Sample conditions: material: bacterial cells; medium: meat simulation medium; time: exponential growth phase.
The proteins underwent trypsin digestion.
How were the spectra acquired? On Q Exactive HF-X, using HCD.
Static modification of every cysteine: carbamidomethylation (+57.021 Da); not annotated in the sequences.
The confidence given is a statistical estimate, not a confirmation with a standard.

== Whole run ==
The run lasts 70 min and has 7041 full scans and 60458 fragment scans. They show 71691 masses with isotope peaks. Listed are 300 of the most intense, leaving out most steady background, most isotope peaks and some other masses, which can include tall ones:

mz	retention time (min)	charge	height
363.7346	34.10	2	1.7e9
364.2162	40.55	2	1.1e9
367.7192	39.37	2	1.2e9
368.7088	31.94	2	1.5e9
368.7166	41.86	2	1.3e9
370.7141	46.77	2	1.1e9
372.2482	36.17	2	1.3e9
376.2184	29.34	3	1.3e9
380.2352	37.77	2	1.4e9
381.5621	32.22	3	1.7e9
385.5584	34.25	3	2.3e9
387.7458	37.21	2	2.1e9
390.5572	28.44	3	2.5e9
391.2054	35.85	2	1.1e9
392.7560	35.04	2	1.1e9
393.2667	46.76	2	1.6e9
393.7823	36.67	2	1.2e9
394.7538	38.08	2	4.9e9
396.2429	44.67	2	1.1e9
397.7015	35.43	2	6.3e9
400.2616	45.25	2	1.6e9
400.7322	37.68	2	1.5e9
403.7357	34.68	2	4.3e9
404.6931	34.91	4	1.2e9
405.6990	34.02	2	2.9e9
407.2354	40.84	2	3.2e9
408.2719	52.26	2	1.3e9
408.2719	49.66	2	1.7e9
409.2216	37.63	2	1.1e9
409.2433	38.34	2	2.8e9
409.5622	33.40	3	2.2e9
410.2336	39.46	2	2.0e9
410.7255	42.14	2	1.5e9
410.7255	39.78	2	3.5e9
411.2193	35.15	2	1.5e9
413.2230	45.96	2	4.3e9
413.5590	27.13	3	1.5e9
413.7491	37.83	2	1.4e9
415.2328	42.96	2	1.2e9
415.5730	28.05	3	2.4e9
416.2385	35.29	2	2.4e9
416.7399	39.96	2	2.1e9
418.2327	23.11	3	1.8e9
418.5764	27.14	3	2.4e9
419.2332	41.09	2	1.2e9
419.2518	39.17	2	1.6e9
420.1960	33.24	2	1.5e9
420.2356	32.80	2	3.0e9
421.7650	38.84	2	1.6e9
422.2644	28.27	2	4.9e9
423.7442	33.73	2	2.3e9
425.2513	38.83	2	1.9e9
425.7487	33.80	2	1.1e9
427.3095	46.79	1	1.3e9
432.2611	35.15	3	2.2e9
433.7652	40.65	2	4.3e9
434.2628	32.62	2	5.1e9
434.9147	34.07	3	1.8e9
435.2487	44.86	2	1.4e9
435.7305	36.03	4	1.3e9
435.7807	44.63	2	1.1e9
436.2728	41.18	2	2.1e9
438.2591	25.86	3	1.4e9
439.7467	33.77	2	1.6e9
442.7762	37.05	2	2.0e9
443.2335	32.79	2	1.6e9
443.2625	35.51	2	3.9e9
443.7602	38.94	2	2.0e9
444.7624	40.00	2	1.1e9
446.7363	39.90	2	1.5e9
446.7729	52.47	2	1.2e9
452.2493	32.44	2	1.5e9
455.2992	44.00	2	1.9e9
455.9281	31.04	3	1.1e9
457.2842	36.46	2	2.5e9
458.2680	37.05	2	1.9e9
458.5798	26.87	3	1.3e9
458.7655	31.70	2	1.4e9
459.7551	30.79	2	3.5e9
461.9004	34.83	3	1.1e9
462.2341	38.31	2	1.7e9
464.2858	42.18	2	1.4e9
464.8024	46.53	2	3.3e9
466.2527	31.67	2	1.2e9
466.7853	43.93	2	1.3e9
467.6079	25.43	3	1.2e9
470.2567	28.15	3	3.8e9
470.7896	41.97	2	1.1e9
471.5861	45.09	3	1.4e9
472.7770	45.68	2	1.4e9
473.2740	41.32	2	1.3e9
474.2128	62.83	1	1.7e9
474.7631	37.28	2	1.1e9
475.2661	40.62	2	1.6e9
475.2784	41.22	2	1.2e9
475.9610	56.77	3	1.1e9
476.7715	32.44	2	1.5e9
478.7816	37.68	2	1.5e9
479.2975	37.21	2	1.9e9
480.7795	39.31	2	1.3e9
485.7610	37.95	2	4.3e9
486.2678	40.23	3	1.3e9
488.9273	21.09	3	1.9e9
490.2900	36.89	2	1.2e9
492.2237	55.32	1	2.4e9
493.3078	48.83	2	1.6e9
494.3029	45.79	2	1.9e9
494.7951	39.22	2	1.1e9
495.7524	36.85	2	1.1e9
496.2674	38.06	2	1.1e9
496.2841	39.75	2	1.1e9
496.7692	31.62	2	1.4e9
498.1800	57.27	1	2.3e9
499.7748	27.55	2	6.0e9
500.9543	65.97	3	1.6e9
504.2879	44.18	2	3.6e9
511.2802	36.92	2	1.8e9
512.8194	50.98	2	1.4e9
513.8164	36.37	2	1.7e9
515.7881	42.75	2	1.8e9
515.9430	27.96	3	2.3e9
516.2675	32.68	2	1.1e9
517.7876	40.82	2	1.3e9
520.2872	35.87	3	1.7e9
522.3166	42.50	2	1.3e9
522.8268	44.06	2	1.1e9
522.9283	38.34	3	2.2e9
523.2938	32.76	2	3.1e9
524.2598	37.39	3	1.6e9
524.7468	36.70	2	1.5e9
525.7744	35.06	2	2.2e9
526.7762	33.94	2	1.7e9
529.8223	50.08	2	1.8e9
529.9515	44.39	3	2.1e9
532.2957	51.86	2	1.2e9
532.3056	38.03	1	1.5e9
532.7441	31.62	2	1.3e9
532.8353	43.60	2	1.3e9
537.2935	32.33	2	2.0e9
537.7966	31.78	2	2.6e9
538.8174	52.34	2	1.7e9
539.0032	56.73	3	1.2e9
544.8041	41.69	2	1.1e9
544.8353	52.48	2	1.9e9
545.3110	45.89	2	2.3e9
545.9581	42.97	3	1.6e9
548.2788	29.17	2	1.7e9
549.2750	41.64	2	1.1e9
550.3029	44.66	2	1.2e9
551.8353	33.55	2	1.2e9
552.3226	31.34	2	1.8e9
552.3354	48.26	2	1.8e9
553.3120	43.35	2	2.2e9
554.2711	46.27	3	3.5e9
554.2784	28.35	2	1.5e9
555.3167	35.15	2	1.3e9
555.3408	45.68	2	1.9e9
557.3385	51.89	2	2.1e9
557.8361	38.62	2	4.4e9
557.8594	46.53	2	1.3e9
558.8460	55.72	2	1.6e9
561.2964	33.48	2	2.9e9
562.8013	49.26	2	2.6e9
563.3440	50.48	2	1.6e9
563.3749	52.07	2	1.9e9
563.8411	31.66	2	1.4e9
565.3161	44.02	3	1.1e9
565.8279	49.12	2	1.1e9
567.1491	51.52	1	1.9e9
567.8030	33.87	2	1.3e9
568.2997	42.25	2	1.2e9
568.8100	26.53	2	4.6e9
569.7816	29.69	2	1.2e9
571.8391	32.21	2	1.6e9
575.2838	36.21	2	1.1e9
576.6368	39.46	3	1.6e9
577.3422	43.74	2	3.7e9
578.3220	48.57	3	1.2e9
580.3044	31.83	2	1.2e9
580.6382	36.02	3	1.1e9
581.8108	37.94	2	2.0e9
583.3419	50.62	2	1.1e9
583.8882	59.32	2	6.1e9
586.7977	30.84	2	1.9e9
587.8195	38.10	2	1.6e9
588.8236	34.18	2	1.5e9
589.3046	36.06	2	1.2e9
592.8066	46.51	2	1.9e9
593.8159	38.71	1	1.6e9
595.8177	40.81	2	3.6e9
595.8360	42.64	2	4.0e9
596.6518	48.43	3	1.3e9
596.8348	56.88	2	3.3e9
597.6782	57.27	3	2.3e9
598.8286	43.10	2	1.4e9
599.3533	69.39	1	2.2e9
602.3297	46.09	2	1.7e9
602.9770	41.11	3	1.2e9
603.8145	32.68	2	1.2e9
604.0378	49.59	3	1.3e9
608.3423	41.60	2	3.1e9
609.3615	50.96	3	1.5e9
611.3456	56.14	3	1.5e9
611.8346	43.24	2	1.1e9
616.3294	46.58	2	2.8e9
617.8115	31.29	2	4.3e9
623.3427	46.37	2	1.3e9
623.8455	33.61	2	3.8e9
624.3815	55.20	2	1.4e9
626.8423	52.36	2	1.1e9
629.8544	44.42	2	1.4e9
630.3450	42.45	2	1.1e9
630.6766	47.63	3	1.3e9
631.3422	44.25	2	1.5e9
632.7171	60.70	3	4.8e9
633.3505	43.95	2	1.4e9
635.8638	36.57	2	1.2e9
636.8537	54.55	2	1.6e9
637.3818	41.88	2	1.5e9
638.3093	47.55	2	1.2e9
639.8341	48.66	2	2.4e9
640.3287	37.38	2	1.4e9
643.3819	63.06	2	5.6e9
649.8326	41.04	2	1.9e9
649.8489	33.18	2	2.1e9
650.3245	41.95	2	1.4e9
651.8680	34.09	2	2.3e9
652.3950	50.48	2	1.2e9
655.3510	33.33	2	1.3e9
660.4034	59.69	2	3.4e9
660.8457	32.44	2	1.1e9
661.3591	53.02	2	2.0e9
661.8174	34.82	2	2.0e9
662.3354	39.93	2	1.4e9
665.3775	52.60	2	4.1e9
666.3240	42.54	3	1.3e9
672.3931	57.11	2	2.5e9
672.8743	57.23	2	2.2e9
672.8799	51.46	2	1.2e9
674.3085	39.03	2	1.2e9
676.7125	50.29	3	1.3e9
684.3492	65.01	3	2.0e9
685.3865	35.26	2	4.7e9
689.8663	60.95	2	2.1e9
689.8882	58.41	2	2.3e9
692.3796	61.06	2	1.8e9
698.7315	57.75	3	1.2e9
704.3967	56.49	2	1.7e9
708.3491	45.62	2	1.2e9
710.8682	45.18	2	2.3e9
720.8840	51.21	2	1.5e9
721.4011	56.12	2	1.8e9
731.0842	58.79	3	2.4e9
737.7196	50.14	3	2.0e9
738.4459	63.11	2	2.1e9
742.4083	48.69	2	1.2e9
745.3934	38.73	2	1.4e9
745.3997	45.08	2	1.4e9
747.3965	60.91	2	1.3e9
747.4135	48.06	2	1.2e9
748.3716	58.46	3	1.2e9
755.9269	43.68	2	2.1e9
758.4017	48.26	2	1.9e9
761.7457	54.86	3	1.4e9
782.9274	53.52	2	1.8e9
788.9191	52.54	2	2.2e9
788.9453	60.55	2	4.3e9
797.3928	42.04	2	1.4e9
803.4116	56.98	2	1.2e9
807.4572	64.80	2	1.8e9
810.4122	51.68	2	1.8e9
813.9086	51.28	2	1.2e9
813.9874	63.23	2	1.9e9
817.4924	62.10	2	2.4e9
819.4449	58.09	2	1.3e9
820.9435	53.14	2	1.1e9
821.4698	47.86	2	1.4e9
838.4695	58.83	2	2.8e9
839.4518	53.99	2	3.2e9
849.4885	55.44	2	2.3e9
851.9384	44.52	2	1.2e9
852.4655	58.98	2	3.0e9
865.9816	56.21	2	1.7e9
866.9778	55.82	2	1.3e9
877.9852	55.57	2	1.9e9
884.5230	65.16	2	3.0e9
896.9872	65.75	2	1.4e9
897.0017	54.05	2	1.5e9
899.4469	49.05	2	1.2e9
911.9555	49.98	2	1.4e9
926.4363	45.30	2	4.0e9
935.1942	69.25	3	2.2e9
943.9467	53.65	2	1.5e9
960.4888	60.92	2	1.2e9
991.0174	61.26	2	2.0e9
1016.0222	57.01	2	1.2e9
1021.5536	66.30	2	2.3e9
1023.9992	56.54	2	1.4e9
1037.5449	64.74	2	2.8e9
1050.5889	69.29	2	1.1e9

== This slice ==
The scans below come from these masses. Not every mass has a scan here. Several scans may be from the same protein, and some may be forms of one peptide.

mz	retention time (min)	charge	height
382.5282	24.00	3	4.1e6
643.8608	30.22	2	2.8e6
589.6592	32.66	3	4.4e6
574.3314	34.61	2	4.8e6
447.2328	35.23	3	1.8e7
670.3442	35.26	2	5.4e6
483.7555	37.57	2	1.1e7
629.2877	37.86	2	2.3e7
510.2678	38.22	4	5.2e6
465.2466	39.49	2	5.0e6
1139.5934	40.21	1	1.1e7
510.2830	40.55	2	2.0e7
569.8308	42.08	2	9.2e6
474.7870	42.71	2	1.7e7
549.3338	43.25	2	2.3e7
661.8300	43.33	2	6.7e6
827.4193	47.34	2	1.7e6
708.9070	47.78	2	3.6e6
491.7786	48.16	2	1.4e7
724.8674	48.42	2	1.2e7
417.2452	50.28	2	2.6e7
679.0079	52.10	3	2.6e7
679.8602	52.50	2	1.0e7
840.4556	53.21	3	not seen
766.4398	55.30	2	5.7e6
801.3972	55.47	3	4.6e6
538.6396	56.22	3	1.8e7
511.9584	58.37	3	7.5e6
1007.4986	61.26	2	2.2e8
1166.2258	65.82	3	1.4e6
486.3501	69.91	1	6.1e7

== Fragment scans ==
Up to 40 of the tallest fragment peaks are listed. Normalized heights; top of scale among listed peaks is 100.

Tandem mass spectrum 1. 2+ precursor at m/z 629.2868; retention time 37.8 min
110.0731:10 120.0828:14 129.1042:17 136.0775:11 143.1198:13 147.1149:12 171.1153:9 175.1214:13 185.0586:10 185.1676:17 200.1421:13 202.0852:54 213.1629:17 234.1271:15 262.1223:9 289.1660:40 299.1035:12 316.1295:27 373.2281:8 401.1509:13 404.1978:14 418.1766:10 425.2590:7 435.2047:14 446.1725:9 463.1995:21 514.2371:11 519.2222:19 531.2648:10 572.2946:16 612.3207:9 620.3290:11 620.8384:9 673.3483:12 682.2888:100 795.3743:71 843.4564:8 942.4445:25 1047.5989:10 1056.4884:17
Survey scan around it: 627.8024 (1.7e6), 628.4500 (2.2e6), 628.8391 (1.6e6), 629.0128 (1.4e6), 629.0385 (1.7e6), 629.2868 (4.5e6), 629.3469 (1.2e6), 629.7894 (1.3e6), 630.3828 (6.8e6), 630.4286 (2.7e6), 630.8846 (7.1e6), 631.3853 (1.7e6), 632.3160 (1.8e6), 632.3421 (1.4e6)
Peak labels: 175.1214 [y1 +R] | 289.1660 [y2 +N] | 404.1978 [y3 +D] | 519.2222 [y4 +D] | 682.2888 [y5 +Y] | 795.3743 [y6 +I] | 942.4445 [y7 +F] | 1056.4884 [y8 +N] | 202.0852 [b2 +SN] | 316.1295 [b3 +N] | 463.1995 [b4 +F] | 185.0586 [b2-NH3] | 299.1035 [b3-NH3] | 446.1725 [b4-NH3] | 435.2047 [a4] | 234.1271 [int. NF-CO] | 262.1223 [int. NF] | 120.0828 [immonium F] | 136.0775 [immonium Y]
Top candidate: SNNFIYDDNR (confidence 99%)

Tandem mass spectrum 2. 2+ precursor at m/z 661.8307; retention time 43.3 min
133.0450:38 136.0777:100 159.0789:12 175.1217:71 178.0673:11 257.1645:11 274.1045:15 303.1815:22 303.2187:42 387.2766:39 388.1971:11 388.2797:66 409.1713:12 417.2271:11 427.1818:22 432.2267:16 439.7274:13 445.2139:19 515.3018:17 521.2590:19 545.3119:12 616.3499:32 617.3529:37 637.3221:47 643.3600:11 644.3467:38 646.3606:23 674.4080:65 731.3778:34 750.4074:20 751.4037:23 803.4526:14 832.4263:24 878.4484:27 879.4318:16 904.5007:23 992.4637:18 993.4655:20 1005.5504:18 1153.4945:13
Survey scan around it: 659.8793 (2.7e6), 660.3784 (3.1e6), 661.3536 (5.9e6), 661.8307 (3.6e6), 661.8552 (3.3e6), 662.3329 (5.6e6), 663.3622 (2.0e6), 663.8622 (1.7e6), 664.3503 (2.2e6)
Peak labels: 175.1217 [y1 +R] | 303.2187 [y2 +K] | 515.3018 [y4 +PD] | 616.3499 [y5 +T] | 731.3778 [y6 +D] | 878.4484 [y7 +F] | 439.7274 [y7^2+] | 521.2590 [y8^2+ +Y] | 445.2139 [b4] | 136.0777 [immonium Y]
Top candidate: [Gln->pyro-Glu]-QAVYFDTPDKR (confidence 99%)

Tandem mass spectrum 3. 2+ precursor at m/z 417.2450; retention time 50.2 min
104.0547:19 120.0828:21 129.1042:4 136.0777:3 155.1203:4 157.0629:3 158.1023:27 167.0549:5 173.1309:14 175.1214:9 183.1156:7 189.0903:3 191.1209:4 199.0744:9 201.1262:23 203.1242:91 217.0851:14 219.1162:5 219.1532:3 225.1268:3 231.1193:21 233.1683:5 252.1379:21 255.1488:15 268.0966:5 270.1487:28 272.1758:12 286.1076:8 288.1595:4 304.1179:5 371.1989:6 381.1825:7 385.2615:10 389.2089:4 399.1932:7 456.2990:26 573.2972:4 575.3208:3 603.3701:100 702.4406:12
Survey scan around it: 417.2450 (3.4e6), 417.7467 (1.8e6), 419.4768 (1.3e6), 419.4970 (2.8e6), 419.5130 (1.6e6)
Peak labels: 175.1214 [y1 +R] | 272.1758 [y2 +P] | 385.2615 [y3 +I] | 456.2990 [y4 +A] | 603.3701 [y5 +F] | 702.4406 [y6 +V] | 231.1193 [b2 +MV] | 255.1488 [y2-NH3] | 203.1242 [a2] | 191.1209 [int. FA-CO] | 219.1162 [int. FA] | 104.0547 [immonium M] | 120.0828 [immonium F]
Top candidate: MVFAIPR (confidence 99%)

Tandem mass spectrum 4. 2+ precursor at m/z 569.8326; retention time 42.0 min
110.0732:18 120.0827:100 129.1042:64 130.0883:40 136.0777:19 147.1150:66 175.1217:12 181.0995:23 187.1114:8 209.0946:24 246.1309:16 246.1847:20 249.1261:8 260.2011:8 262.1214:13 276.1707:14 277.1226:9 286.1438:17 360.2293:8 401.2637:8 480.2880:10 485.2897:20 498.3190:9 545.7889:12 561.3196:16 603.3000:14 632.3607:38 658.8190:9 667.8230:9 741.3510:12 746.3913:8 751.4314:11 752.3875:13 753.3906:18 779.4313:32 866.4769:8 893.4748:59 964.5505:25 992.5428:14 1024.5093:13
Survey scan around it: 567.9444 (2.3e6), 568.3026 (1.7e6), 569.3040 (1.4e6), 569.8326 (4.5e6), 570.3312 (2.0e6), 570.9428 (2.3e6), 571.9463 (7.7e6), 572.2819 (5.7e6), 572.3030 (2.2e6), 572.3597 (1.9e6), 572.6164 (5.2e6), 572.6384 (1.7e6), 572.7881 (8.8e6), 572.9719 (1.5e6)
Peak labels: 147.1150 [y1 +K] | 246.1847 [y2 +V] | 360.2293 [y3 +N] | 485.2897 [b5] | 632.3607 [b6 +F] | 779.4313 [b7 +F] | 893.4748 [b8 +N] | 992.5428 [b9 +V] | 129.1042 [y1-H2O] | 130.0883 [y1-NH3] | 751.4314 [a7] | 964.5505 [a9] | 561.3196 [p-NH3^2+] | 262.1214 [int. FN] | 120.0827 [immonium F]
Top candidate: RTGAVFFNVK (confidence 99%)

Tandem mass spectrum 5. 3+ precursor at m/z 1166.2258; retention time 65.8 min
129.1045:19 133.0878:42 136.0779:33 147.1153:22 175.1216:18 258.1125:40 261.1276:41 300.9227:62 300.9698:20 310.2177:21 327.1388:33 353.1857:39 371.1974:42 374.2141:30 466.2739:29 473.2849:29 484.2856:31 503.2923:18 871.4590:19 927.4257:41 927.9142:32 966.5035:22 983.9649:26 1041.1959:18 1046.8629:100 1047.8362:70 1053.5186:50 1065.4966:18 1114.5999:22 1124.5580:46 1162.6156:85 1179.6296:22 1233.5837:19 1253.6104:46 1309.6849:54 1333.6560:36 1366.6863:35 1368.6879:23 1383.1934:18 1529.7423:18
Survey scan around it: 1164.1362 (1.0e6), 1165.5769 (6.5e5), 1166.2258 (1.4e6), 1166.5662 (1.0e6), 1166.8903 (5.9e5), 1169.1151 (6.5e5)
Peak labels: 147.1153 [y1 +K] | 966.5035 [y8] | 1053.5186 [y9 +S] | 1124.5580 [y10 +A] | 1253.6104 [y11 +E] | 1366.6863 [y12 +L] | 1529.7423 [y13 +Y] | 927.4257 [b16^2+] | 983.9649 [b17^2+ +L] | 1065.4966 [b18^2+ +Y] | 129.1045 [y1-H2O] | 136.0779 [immonium Y]
Top candidate: SPSECSILMYRDEVADLYLEASEVDEAYIK via the M+1 peak (confidence 40%)

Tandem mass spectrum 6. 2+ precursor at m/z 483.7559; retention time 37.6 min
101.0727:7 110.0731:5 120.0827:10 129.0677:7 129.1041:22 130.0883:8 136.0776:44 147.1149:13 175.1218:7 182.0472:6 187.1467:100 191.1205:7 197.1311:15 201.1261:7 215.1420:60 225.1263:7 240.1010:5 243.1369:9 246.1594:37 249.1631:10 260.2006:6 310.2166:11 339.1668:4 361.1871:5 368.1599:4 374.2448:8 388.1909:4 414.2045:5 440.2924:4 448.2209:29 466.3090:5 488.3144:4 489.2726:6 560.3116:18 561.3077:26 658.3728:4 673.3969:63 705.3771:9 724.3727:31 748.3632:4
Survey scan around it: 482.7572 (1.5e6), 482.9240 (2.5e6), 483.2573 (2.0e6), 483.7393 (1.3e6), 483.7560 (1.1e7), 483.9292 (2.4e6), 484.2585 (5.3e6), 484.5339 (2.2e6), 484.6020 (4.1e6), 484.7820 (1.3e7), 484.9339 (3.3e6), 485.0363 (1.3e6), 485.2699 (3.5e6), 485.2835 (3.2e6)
Peak labels: 175.1218 [y1 +R] | 246.1594 [y2 +A] | 361.1871 [y3 +D] | 448.2209 [y4 +S] | 561.3077 [y5 +L] | 724.3727 [y6 +Y] | 243.1369 [b2 +EI] | 225.1263 [b2-H2O] | 388.1909 [b3-H2O] | 215.1420 [a2] | 201.1261 [int. LS] | 136.0776 [immonium Y]
Top candidate: EIYLSDAR (confidence 99%)

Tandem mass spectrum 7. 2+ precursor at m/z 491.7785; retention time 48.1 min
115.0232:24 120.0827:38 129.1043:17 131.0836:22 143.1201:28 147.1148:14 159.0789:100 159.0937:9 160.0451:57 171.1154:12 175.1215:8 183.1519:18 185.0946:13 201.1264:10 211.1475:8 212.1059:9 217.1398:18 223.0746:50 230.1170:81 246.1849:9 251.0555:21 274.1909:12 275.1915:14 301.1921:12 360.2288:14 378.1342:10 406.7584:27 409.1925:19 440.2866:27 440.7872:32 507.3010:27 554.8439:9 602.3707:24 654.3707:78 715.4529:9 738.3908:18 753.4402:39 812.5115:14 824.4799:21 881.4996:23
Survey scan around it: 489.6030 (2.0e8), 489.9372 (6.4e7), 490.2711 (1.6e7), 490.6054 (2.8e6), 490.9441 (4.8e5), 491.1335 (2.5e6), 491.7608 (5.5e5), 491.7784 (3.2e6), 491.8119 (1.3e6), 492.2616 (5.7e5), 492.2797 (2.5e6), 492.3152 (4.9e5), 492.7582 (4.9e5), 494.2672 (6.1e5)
Relative to scan 4, the neutral mass is about 156.11 Da lighter. Recurring here: that scan's y1, y2 and y3.
Peak labels: 147.1148 [y1 +K] | 246.1849 [y2 +V] | 360.2288 [y3 +N] | 507.3010 [y4 +F] | 654.3707 [y5 +F] | 753.4402 [y6 +V] | 824.4799 [y7 +A] | 881.4996 [y8 +G] | 159.0789 [b2 +TG] | 230.1170 [b3 +A] | 129.1043 [y1-H2O] | 212.1059 [b3-H2O] | 131.0836 [a2] | 143.1201 [int. AV-CO] | 171.1154 [int. AV] | 409.1925 [int. FFN] | 120.0827 [immonium F]
Top candidate: TGAVFFNVK (confidence 99%)

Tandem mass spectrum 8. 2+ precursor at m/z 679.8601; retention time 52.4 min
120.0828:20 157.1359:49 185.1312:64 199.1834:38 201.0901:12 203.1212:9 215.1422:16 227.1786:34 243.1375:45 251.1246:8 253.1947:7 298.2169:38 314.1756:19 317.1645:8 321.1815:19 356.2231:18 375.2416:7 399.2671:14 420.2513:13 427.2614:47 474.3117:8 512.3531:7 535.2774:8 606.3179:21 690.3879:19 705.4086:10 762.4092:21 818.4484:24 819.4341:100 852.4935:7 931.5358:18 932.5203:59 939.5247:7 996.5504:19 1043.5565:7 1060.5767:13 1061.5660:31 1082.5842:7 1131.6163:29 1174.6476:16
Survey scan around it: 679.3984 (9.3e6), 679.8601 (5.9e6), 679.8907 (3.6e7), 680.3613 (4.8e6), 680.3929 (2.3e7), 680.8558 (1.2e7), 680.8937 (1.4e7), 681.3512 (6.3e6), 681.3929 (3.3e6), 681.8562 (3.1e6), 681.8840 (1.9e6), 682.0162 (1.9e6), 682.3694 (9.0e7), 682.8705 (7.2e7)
Peak labels: 705.4086 [y7] | 852.4935 [y8 +F] | 939.5247 [y9 +S] | 996.5504 [y10 +G] | 120.0828 [immonium F]
Top candidate: GGTFGSFSTSIGLK (confidence 90%)

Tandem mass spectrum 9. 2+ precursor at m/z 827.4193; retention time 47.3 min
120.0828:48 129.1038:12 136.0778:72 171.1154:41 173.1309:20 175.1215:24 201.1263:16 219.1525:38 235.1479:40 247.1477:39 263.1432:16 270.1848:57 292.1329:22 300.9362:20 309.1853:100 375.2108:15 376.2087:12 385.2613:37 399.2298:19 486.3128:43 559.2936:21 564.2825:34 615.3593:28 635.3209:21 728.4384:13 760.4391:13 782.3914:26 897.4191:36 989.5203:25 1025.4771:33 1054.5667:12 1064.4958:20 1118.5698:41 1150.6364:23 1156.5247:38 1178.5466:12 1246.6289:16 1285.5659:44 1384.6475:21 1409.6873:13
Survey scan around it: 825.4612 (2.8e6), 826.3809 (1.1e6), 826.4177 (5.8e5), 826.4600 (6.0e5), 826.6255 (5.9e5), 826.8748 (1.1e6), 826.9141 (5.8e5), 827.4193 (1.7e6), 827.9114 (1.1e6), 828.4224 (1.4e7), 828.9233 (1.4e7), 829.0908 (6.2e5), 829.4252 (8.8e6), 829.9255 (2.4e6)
Peak labels: 175.1215 [y1 +R] | 564.2825 [y6] | 635.3209 [y7 +A] | 782.3914 [y8 +F] | 897.4191 [y9 +D] | 1025.4771 [y10 +Q] | 1156.5247 [y11 +M] | 1285.5659 [y12 +E] | 1384.6475 [y13 +V] | 171.1154 [b2 +VA] | 270.1848 [b3 +V] | 399.2298 [int. AVVE] | 120.0828 [immonium F]
Top candidate: VAVVEMQDFAGGTSSR (confidence 90%)

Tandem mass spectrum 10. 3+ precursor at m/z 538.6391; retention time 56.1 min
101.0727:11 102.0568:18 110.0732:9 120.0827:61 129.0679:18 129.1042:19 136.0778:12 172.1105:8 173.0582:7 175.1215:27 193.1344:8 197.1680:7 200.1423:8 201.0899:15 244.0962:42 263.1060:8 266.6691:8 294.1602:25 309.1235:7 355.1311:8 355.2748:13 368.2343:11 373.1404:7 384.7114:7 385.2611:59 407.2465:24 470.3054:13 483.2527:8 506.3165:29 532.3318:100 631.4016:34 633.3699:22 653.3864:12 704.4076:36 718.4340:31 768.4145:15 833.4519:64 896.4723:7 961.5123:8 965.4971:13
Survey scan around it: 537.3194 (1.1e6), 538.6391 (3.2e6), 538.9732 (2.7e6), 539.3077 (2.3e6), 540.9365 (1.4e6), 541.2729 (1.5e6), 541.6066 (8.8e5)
Peak labels: 175.1215 [y1 +R] | 385.2611 [y3 +PL] | 193.1344 [y3^2+] | 532.3318 [y4 +F] | 266.6691 [y4^2+] | 631.4016 [y5 +V] | 718.4340 [y6 +S] | 294.1602 [b3 +GVH] | 407.2465 [b4 +I] | 506.3165 [b5 +V] | 653.3864 [b6 +F] | 768.4145 [b7 +D] | 384.7114 [b7^2+] | 896.4723 [b8 +Q] | 368.2343 [y3-NH3] | 965.4971 [b9-H2O] | 483.2527 [b9-H2O^2+] | 129.1042 [a2] | 244.0962 [int. DQ] | 263.1060 [int. FD] | 101.0727 [immonium Q] | 110.0732 [immonium H] | 120.0827 [immonium F]
Top candidate: GVHIVFDQSVFPLR (confidence 99%)

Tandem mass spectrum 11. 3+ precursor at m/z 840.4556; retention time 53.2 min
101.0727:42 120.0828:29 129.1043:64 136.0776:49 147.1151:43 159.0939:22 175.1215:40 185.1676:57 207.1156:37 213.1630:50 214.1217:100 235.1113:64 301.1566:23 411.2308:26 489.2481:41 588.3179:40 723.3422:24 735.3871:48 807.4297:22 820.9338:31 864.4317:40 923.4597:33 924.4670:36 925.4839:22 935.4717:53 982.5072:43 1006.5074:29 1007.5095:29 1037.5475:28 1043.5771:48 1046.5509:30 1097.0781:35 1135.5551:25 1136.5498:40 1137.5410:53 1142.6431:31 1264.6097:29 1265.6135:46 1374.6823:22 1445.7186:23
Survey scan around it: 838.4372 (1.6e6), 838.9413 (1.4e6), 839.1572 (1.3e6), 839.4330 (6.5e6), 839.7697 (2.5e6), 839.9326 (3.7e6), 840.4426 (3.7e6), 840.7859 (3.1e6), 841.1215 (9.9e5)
Peak labels: 147.1151 [y1 +K] | 982.5072 [y17^2+] | 1046.5509 [y18^2+ +K] | 1097.0781 [y19^2+ +T] | 807.4297 [y21^3+ +NI] | 214.1217 [b2 +VN] | 1374.6823 [b12] | 129.1043 [y1-H2O] | 1037.5475 [y18-H2O^2+] | 411.2308 [b4-NH3] | 120.0828 [immonium F] | 159.0939 [immonium W]
Top candidate: VNITKDDVESSWSGVRPLIFEK (confidence 60%)
Probably co-isolated: LKNENLTQAQIEEAAEFVQADR, 3+, precursor 839.77. Ions: 175.1215 [y1] | 489.2481 [y4] | 588.3179 [y5] | 735.3871 [y6] | 864.4317 [y7] | 935.4717 [y8] | 1006.5074 [y9] | 1135.5551 [y10]

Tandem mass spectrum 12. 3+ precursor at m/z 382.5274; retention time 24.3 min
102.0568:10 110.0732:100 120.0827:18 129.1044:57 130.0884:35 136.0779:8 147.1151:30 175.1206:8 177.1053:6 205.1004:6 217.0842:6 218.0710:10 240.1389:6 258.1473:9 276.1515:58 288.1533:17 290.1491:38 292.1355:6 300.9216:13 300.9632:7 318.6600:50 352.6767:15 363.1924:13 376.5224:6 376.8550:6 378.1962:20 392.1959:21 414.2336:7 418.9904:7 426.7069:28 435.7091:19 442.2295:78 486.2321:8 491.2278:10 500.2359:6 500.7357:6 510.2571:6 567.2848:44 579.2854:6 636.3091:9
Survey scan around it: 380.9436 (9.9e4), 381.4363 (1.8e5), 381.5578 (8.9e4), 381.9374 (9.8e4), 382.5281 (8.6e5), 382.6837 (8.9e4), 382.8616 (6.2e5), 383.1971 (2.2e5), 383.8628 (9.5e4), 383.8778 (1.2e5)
Peak labels: 147.1151 [y1 +K] | 363.1924 [y3 +SE] | 510.2571 [y4 +F] | 567.2848 [y5 +G] | 352.6767 [y6^2+ +H] | 288.1533 [b2 +RM] | 442.2295 [b4 +PG] | 579.2854 [b5 +H] | 290.1491 [b5^2+] | 636.3091 [b6 +G] | 318.6600 [b6^2+] | 392.1959 [b7^2+ +F] | 435.7091 [b8^2+ +S] | 500.2359 [b9^2+ +E] | 129.1044 [y1-H2O] | 130.0884 [y1-NH3] | 258.1473 [y2-H2O] | 486.2321 [y9-H2O^2+] | 426.7069 [b8-H2O^2+] | 491.2278 [b9-H2O^2+] | 414.2336 [a4] | 376.5224 [p-H2O^3+] | 376.8550 [p-NH3^3+] | 177.1053 [int. GF-CO] | 205.1004 [int. GF] | 217.0842 [int. SE] | 292.1355 [int. GFS] | 102.0568 [immonium E] | 110.0732 [immonium H] | 120.0827 [immonium F] | 500.7357 [b9^2+ isotope]
Top candidate: RMPGHGFSEK (confidence 99%)

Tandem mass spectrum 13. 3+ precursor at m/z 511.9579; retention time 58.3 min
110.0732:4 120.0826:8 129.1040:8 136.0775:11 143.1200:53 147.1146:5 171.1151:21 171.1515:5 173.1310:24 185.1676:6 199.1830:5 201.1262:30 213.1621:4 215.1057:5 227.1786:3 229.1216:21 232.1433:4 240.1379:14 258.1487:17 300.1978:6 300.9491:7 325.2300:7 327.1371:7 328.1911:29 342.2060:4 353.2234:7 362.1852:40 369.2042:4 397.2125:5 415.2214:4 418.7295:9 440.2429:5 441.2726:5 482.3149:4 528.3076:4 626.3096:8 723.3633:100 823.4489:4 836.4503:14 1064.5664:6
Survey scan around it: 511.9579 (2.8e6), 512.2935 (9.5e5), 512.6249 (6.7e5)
Peak labels: 232.1433 [y2 +GR] | 369.2042 [y3 +H] | 440.2429 [y4 +A] | 626.3096 [y6 +DA] | 723.3633 [y7 +P] | 362.1852 [y7^2+] | 836.4503 [y8 +L] | 418.7295 [y8^2+] | 1064.5664 [y10 +DL] | 171.1151 [b2 +GL] | 258.1487 [b3 +S] | 240.1379 [b3-H2O] | 353.2234 [b4-H2O] | 143.1200 [a2] | 173.1310 [int. LS-CO] | 185.1676 [int. LV-CO] | 199.1830 [int. LL-CO] | 201.1262 [int. LS] | 213.1621 [int. LV] | 215.1057 [int. VD] | 227.1786 [int. LL] | 229.1216 [int. DL] | 300.1978 [int. SLV] | 328.1911 [int. LVD] | 342.2060 [int. DLL] | 397.2125 [int. LPDA] | 415.2214 [int. SLVD] | 110.0732 [immonium H]
Top candidate: GLSLVDLLPDAAHGR (confidence 99%)

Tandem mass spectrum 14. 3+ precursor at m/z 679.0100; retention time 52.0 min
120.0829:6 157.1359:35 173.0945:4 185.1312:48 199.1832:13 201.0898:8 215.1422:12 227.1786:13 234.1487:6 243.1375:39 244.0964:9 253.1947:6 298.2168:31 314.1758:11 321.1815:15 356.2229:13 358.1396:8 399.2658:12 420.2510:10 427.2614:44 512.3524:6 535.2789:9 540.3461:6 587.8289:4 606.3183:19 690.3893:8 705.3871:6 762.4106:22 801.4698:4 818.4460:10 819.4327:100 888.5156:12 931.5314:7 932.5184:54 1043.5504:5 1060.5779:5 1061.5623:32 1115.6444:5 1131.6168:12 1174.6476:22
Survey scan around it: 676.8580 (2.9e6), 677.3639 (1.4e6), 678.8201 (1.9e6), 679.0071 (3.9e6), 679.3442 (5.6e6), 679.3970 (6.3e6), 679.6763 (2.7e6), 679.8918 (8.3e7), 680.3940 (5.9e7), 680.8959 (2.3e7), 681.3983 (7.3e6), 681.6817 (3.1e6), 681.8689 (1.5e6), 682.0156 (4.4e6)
Peak labels: 234.1487 [y2 +SK] | 201.0898 [b2 +EA] | 173.0945 [a2] | 120.0829 [immonium F]
Top candidate: EAVNFNLTEEEGHFLASK (confidence 60%)

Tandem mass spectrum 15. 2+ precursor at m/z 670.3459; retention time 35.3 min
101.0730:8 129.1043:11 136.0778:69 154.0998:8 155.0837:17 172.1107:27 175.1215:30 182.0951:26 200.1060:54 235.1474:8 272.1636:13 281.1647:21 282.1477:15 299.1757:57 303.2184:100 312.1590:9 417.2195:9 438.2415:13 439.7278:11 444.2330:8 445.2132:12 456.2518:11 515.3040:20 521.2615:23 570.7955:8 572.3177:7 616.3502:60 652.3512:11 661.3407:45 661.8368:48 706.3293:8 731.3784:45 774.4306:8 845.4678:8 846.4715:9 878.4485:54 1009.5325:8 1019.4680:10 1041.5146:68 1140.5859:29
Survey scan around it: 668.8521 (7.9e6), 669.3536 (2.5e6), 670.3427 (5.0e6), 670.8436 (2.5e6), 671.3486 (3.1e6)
Against scan 2, this peptide measures about 17.03 Da heavier. Recurring here: that scan's y1, y2, y4, y5, y6, y7, y7^2+ and y8^2+.
Peak labels: 175.1215 [y1 +R] | 303.2184 [y2 +K] | 515.3040 [y4 +PD] | 616.3502 [y5 +T] | 731.3784 [y6 +D] | 878.4485 [y7 +F] | 439.7278 [y7^2+] | 1041.5146 [y8 +Y] | 521.2615 [y8^2+] | 1140.5859 [y9 +V] | 570.7955 [y9^2+] | 200.1060 [b2 +QA] | 299.1757 [b3 +V] | 182.0951 [b2-H2O] | 281.1647 [b3-H2O] | 282.1477 [b3-NH3] | 444.2330 [b4-H2O] | 445.2132 [b4-NH3] | 706.3293 [b6-H2O] | 1019.4680 [b9-H2O] | 101.0730 [a1] | 172.1107 [a2] | 661.3407 [p-H2O^2+] | 661.8368 [p-NH3^2+] | 136.0778 [immonium Y]
Top candidate: QAVYFDTPDKR (confidence 99%)

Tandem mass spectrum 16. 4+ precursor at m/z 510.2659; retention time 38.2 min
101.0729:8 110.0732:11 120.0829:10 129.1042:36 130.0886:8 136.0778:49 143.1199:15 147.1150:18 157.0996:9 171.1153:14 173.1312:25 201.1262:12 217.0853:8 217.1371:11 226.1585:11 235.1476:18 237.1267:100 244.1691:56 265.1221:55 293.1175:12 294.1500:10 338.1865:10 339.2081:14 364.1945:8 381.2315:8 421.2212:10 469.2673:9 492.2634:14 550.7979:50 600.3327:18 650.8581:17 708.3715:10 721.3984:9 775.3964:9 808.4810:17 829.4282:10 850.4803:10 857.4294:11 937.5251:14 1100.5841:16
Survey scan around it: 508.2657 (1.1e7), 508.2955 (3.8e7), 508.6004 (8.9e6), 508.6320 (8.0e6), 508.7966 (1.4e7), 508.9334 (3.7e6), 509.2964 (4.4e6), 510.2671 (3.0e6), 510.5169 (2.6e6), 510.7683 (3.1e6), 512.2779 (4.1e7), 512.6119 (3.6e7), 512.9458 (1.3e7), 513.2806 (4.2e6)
Peak labels: 147.1150 [y1 +K] | 244.1691 [y2 +P] | 381.2315 [y3 +H] | 808.4810 [y7] | 937.5251 [y8 +E] | 469.2673 [y8^2+] | 1100.5841 [y9 +Y] | 550.7979 [y9^2+] | 600.3327 [y10^2+ +V] | 650.8581 [y11^2+ +T] | 708.3715 [y12^2+ +D] | 265.1221 [b2 +TY] | 364.1945 [b3 +V] | 129.1042 [y1-H2O] | 130.0886 [y1-NH3] | 226.1585 [y2-H2O] | 237.1267 [a2] | 157.0996 [int. VG] | 173.1312 [int. TV-CO] | 201.1262 [int. TV] | 217.0853 [int. TD] | 293.1175 [int. YE] | 110.0732 [immonium H] | 136.0778 [immonium Y]
Top candidate: TYVGTTDTVYEADKLHPK (confidence 99%)

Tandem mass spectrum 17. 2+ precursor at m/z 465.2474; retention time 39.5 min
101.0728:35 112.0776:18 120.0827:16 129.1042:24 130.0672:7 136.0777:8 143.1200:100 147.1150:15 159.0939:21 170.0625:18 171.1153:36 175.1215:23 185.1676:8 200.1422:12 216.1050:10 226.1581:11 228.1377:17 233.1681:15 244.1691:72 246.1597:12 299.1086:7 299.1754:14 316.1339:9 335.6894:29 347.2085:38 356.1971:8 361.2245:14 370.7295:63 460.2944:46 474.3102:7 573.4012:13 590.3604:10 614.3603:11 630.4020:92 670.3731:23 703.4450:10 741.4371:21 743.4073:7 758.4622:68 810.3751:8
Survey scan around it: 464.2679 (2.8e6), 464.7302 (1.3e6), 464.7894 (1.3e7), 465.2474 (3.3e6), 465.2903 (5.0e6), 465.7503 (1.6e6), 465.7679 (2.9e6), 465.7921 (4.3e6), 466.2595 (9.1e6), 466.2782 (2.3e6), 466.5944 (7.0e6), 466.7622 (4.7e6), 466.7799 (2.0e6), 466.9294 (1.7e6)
Peak labels: 147.1150 [y1 +K] | 244.1691 [y2 +P] | 614.3603 [y6] | 743.4073 [y7 +E] | 316.1339 [b2 +WE] | 129.1042 [y1-H2O] | 226.1581 [y2-H2O] | 159.0939 [immonium W]
Top candidate: WEALADPK (confidence 90%)
Probably co-isolated: AVQGILTAR, 2+, precursor 464.79. Ions: 171.1153 [b2] | 175.1215 [y1] | 246.1597 [y2] | 299.1754 [b3] | 347.2085 [y3] | 356.1971 [b4] | 460.2944 [y4] | 630.4020 [y6] | 758.4622 [y7]

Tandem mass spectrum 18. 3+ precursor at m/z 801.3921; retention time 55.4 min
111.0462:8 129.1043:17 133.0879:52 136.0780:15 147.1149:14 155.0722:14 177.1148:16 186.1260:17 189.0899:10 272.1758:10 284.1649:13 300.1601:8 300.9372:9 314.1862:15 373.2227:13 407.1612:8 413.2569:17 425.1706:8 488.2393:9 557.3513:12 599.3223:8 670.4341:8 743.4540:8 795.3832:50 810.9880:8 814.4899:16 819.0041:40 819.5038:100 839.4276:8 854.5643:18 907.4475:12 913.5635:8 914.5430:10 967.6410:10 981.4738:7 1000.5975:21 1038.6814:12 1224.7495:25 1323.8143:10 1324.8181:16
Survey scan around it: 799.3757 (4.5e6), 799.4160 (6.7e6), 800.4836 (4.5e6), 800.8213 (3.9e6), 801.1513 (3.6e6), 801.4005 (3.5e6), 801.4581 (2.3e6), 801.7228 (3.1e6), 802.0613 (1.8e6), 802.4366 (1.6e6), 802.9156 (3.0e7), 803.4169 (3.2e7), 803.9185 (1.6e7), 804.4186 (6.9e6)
Peak labels: 147.1149 [y1 +K] | 839.4276 [y7] | 907.4475 [y15^2+] | 425.1706 [b4-NH3] | 795.3832 [p-H2O^3+] | 136.0780 [immonium Y]
Top candidate: QPDTFNAERFDEIVEETYAK (confidence 60%)

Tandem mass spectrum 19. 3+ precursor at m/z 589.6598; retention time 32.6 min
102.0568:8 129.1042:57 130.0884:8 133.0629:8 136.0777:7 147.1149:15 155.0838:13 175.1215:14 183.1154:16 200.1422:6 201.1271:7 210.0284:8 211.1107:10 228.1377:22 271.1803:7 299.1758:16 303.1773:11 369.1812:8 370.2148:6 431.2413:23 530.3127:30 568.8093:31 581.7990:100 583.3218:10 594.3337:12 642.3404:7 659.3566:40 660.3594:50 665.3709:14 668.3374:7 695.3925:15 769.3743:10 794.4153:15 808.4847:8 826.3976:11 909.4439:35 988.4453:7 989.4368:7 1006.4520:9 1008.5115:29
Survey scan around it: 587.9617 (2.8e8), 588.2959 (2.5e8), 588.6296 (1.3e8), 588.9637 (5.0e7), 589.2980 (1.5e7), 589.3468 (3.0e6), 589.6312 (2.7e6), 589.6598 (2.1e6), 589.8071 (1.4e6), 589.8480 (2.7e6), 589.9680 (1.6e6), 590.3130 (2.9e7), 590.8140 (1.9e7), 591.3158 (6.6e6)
Peak labels: 147.1149 [y1 +K] | 130.0884 [y1-NH3] | 201.1271 [y2-NH3] | 583.3218 [p-H2O^3+] | 136.0777 [immonium Y]
Top candidate: QLTYQAAHHQLVASAK via the M+1 peak (confidence 45%)

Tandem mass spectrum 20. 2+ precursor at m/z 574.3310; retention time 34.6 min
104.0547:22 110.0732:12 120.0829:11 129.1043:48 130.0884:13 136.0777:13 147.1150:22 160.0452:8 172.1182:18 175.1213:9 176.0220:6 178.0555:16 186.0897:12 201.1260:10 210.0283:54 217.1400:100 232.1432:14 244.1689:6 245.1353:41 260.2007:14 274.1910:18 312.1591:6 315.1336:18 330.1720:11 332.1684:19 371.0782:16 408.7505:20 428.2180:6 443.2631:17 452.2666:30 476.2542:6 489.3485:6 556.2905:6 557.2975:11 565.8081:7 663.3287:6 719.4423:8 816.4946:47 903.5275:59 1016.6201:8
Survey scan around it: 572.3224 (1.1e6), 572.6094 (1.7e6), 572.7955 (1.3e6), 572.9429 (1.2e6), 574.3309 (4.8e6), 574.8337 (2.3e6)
Peak labels: 147.1150 [y1 +K] | 489.3485 [y4 +TLK] | 719.4423 [y6 +TE] | 816.4946 [y7 +P] | 408.7505 [y7^2+] | 903.5275 [y8 +S] | 452.2666 [y8^2+] | 1016.6201 [y9 +L] | 245.1353 [b2 +ML] | 332.1684 [b3 +S] | 129.1043 [y1-H2O] | 130.0884 [y1-NH3] | 443.2631 [y8-H2O^2+] | 217.1400 [a2] | 201.1260 [int. LS] | 104.0547 [immonium M]
Top candidate: MLSPTETLKK (confidence 98%)

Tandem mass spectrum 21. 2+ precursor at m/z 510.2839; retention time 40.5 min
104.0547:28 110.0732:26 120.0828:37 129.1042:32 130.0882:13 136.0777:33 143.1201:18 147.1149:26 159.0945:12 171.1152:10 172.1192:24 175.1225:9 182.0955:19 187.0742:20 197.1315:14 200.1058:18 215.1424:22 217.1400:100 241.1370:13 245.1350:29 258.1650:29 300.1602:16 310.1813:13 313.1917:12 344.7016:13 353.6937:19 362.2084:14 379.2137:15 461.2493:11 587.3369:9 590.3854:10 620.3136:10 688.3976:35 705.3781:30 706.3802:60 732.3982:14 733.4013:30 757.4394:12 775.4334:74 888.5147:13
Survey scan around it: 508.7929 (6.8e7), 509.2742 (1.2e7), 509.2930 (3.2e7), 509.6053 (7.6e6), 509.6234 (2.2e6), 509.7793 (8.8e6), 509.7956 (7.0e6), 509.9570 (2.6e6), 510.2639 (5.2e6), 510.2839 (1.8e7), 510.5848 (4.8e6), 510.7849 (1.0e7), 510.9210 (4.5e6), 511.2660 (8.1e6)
Compared with scan 20, the neutral mass is about 128.09 Da lighter. Shared peaks include scan 20's b2 and y1. Shifted by that mass, divided by the ion's charge: that scan's y7 to 688.3976 (y6 here), y7^2+ to 344.7016 (y6^2+ here), y8 to 775.4334 (y7 here), y9 to 888.5147 (y8 here).
Peak labels: 147.1149 [y1 +K] | 688.3976 [y6] | 344.7016 [y6^2+] | 775.4334 [y7 +S] | 888.5147 [y8 +L] | 245.1350 [b2 +ML] | 129.1042 [y1-H2O] | 130.0882 [y1-NH3] | 379.2137 [y7-H2O^2+] | 217.1400 [a2] | 104.0547 [immonium M]
Top candidate: MLSPTETLK (confidence 99%)

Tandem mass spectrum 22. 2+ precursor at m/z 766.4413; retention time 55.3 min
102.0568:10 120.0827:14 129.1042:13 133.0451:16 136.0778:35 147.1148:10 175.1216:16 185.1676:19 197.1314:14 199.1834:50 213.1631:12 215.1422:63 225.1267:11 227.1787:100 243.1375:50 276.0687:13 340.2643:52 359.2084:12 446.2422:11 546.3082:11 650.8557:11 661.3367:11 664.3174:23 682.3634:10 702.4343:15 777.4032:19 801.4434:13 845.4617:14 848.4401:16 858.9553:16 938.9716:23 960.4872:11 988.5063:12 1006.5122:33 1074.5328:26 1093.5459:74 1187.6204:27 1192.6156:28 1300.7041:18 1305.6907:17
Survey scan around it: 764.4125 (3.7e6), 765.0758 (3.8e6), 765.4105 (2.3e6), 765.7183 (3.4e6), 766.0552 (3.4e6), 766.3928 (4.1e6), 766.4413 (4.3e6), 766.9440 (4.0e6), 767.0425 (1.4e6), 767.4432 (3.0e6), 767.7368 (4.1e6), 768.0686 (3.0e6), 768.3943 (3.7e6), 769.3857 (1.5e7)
Peak labels: 175.1216 [y1 +R] | 359.2084 [y3 +PS] | 446.2422 [y4 +S] | 664.3174 [y6 +SM] | 777.4032 [y7 +L] | 848.4401 [y8 +A] | 1006.5122 [y10 +GT] | 1093.5459 [y11 +S] | 1192.6156 [y12 +V] | 1305.6907 [y13 +L] | 227.1787 [b2 +LL] | 340.2643 [b3 +L] | 988.5063 [y10-H2O] | 199.1834 [a2] | 185.1676 [int. LV-CO] | 213.1631 [int. LV]
Top candidate: LLLVSGTALSMSPSR (confidence 99%)

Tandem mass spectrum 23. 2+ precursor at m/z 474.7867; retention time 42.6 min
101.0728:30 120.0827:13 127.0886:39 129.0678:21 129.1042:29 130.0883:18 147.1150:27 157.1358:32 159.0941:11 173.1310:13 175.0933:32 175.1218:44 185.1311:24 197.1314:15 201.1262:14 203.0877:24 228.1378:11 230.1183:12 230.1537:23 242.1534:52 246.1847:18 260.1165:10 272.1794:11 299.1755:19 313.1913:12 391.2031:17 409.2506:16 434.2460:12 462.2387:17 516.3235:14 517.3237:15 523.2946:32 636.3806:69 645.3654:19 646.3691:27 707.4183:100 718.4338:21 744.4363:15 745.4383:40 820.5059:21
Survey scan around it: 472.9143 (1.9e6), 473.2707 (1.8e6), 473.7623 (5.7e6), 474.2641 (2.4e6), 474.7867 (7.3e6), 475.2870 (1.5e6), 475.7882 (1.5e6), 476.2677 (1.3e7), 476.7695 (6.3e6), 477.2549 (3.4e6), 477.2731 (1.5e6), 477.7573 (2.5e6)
Peak labels: 147.1150 [y1 +K] | 246.1847 [y2 +V] | 409.2506 [y3 +Y] | 523.2946 [y4 +N] | 636.3806 [y5 +I] | 707.4183 [y6 +A] | 820.5059 [y7 +L] | 129.0678 [b2 +GA] | 242.1534 [b3 +L] | 313.1913 [b4 +A] | 129.1042 [y1-H2O] | 130.0883 [y1-NH3] | 101.0728 [a2] | 157.1358 [int. AL-CO] | 185.1311 [int. AL] | 228.1378 [int. IN] | 299.1755 [int. AIN] | 391.2031 [int. INY] | 462.2387 [int. AINY]
Top candidate: GALAINYVK (confidence 99%)

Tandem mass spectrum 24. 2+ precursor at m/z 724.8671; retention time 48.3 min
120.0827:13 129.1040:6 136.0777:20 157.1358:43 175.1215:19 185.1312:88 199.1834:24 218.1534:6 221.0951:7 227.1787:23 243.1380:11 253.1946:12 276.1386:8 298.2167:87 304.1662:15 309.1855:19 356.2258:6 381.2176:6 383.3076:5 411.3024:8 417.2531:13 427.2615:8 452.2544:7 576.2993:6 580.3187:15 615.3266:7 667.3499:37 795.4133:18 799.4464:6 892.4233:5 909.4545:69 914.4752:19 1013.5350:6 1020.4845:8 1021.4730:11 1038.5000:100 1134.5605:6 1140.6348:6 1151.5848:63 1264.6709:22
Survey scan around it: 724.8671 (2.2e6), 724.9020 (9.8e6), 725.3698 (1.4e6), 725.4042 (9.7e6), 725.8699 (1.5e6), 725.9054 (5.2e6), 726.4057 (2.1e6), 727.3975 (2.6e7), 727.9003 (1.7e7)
Peak labels: 218.1534 [y2 +AK] | 381.2176 [y3 +Y] | 452.2544 [y4 +A] | 615.3266 [y5 +Y] | 799.4464 [y7 +AL] | 914.4752 [y8 +D] | 1013.5350 [y9 +V] | 221.0951 [b2 +YG] | 129.1040 [y1-H2O] | 136.0777 [immonium Y]
Top candidate: YGTNVDALYAYAK (confidence 90%)
Probably co-isolated: ALLLENQSYIER, 2+, precursor 724.90. Ions: 175.1215 [y1] | 185.1312 [b2] | 298.2167 [b3] | 304.1662 [y2] | 411.3024 [b4] | 417.2531 [y3] | 580.3187 [y4] | 667.3499 [y5] | 795.4133 [y6] | 909.4545 [y7] | 1038.5000 [y8] | 1151.5848 [y9] | 1264.6709 [y10]

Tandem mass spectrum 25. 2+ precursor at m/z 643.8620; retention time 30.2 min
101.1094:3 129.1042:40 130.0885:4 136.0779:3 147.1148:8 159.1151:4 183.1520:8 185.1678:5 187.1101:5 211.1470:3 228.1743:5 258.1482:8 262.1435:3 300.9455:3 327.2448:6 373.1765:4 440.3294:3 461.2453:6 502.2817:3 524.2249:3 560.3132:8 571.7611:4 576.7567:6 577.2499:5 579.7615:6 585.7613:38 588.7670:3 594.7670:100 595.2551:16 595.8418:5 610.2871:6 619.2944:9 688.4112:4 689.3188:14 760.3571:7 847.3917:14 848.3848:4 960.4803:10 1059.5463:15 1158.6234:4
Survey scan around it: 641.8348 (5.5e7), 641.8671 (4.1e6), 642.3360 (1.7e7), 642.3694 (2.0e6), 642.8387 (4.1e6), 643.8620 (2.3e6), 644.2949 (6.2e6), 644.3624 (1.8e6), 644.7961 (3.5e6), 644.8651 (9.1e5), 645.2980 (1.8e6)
Peak labels: no ion series assigned
Top candidate: unknown

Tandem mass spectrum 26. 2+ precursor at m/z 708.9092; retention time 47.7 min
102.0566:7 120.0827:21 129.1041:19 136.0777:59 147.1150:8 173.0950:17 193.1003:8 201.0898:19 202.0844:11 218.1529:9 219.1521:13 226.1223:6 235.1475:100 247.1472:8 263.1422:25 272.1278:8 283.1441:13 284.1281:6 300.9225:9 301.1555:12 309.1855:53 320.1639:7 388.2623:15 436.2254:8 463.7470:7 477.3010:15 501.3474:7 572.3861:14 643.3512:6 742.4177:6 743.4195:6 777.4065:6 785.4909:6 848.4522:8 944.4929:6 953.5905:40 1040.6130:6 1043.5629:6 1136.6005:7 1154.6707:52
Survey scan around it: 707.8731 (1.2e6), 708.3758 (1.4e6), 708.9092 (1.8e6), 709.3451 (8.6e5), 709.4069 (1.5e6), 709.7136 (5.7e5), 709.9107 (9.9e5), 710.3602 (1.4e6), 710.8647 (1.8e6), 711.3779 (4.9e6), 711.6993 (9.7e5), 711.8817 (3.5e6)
Peak labels: 147.1150 [y1 +K] | 218.1529 [y2 +A] | 388.2623 [y4 +GL] | 501.3474 [y5 +I] | 572.3861 [y6 +A] | 785.4909 [y8 +NV] | 953.5905 [y10 +PA] | 477.3010 [y10^2+] | 1040.6130 [y11 +S] | 1154.6707 [y13 +GG] | 263.1422 [b2 +YV] | 320.1639 [b3 +G] | 129.1041 [y1-H2O] | 235.1475 [a2] | 202.0844 [int. GGS] | 283.1441 [int. PAN] | 301.1555 [int. VGGS] | 136.0777 [immonium Y]
Top candidate: YVGGSPANVAIGLAK (confidence 99%)

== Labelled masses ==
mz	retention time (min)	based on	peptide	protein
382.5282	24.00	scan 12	RMPGHGFSEK	glpD
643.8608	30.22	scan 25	unknown	-
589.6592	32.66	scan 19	QLTYQAAHHQLVASAK via the M+1 peak (only a guess)	6-phospho-beta-glucosidase (A0A1D2KK68), if the peptide is right
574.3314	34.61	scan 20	MLSPTETLKK	glpD
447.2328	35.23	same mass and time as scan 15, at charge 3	QAVYFDTPDKR	glpD
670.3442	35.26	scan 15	QAVYFDTPDKR	glpD
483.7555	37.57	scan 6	EIYLSDAR	Uncharacterized conserved protein (A0A2X0QHS7)
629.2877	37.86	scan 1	SNNFIYDDNR	glpD
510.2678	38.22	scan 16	TYVGTTDTVYEADKLHPK	glpD
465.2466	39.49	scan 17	WEALADPK	6-phospho-beta-glucosidase (A0A1D2KK68)
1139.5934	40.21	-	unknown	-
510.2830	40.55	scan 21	MLSPTETLK	glpD
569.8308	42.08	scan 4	RTGAVFFNVK	glpD
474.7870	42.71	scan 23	GALAINYVK	glpD
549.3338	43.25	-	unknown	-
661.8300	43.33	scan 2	[Gln->pyro-Glu]-QAVYFDTPDKR	glpD
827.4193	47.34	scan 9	VAVVEMQDFAGGTSSR	glpD
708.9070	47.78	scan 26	YVGGSPANVAIGLAK	iolC
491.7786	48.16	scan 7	TGAVFFNVK	glpD
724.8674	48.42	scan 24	YGTNVDALYAYAK	glpD
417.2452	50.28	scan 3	MVFAIPR	glpD
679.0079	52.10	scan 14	EAVNFNLTEEEGHFLASK (uncertain)	glpD, if the peptide is right
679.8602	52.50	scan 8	GGTFGSFSTSIGLK	glpD
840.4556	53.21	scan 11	VNITKDDVESSWSGVRPLIFEK (uncertain)	glpD, if the peptide is right
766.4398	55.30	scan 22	LLLVSGTALSMSPSR	iolC
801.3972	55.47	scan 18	QPDTFNAERFDEIVEETYAK (uncertain)	Uncharacterized conserved protein (A0A2X0QHS7), if the peptide is right
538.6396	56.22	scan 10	GVHIVFDQSVFPLR	glpD
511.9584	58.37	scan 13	GLSLVDLLPDAAHGR	6-phospho-beta-glucosidase (A0A1D2KK68)
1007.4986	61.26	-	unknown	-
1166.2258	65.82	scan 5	SPSECSILMYRDEVADLYLEASEVDEAYIK via the M+1 peak (only a guess)	iolC, if the peptide is right
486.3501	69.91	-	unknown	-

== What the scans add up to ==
- Scans 1, 2, 3, 4, 7, 8, 9, 10, 12, 15, 16, 20, 21, 23 and 24: 14 peptides of Glycerol-3-phosphate dehydrogenase (glpD, A0A2X0PVG8). These scans cover residues 47-62, 112-125, 141-150, 187-205, 256-287, 291-308, 394-403, 450-462 and 496-505 of its 550 residues. Scans 11 and 14 may belong here too.
- Scans 13 and 17: 2 peptides of 6-phospho-beta-glucosidase (CNY62_04775, A0A1D2KK68). These scans cover residues 30-52 of its 483 residues. Scan 19 may belong here too.
- Scans 22 and 26: 2 peptides of 5-dehydro-2-deoxygluconokinase (iolC, A0A1D2KH85). These scans cover residues 41-55 and 140-154 of its 325 residues. Scan 5 may belong here too.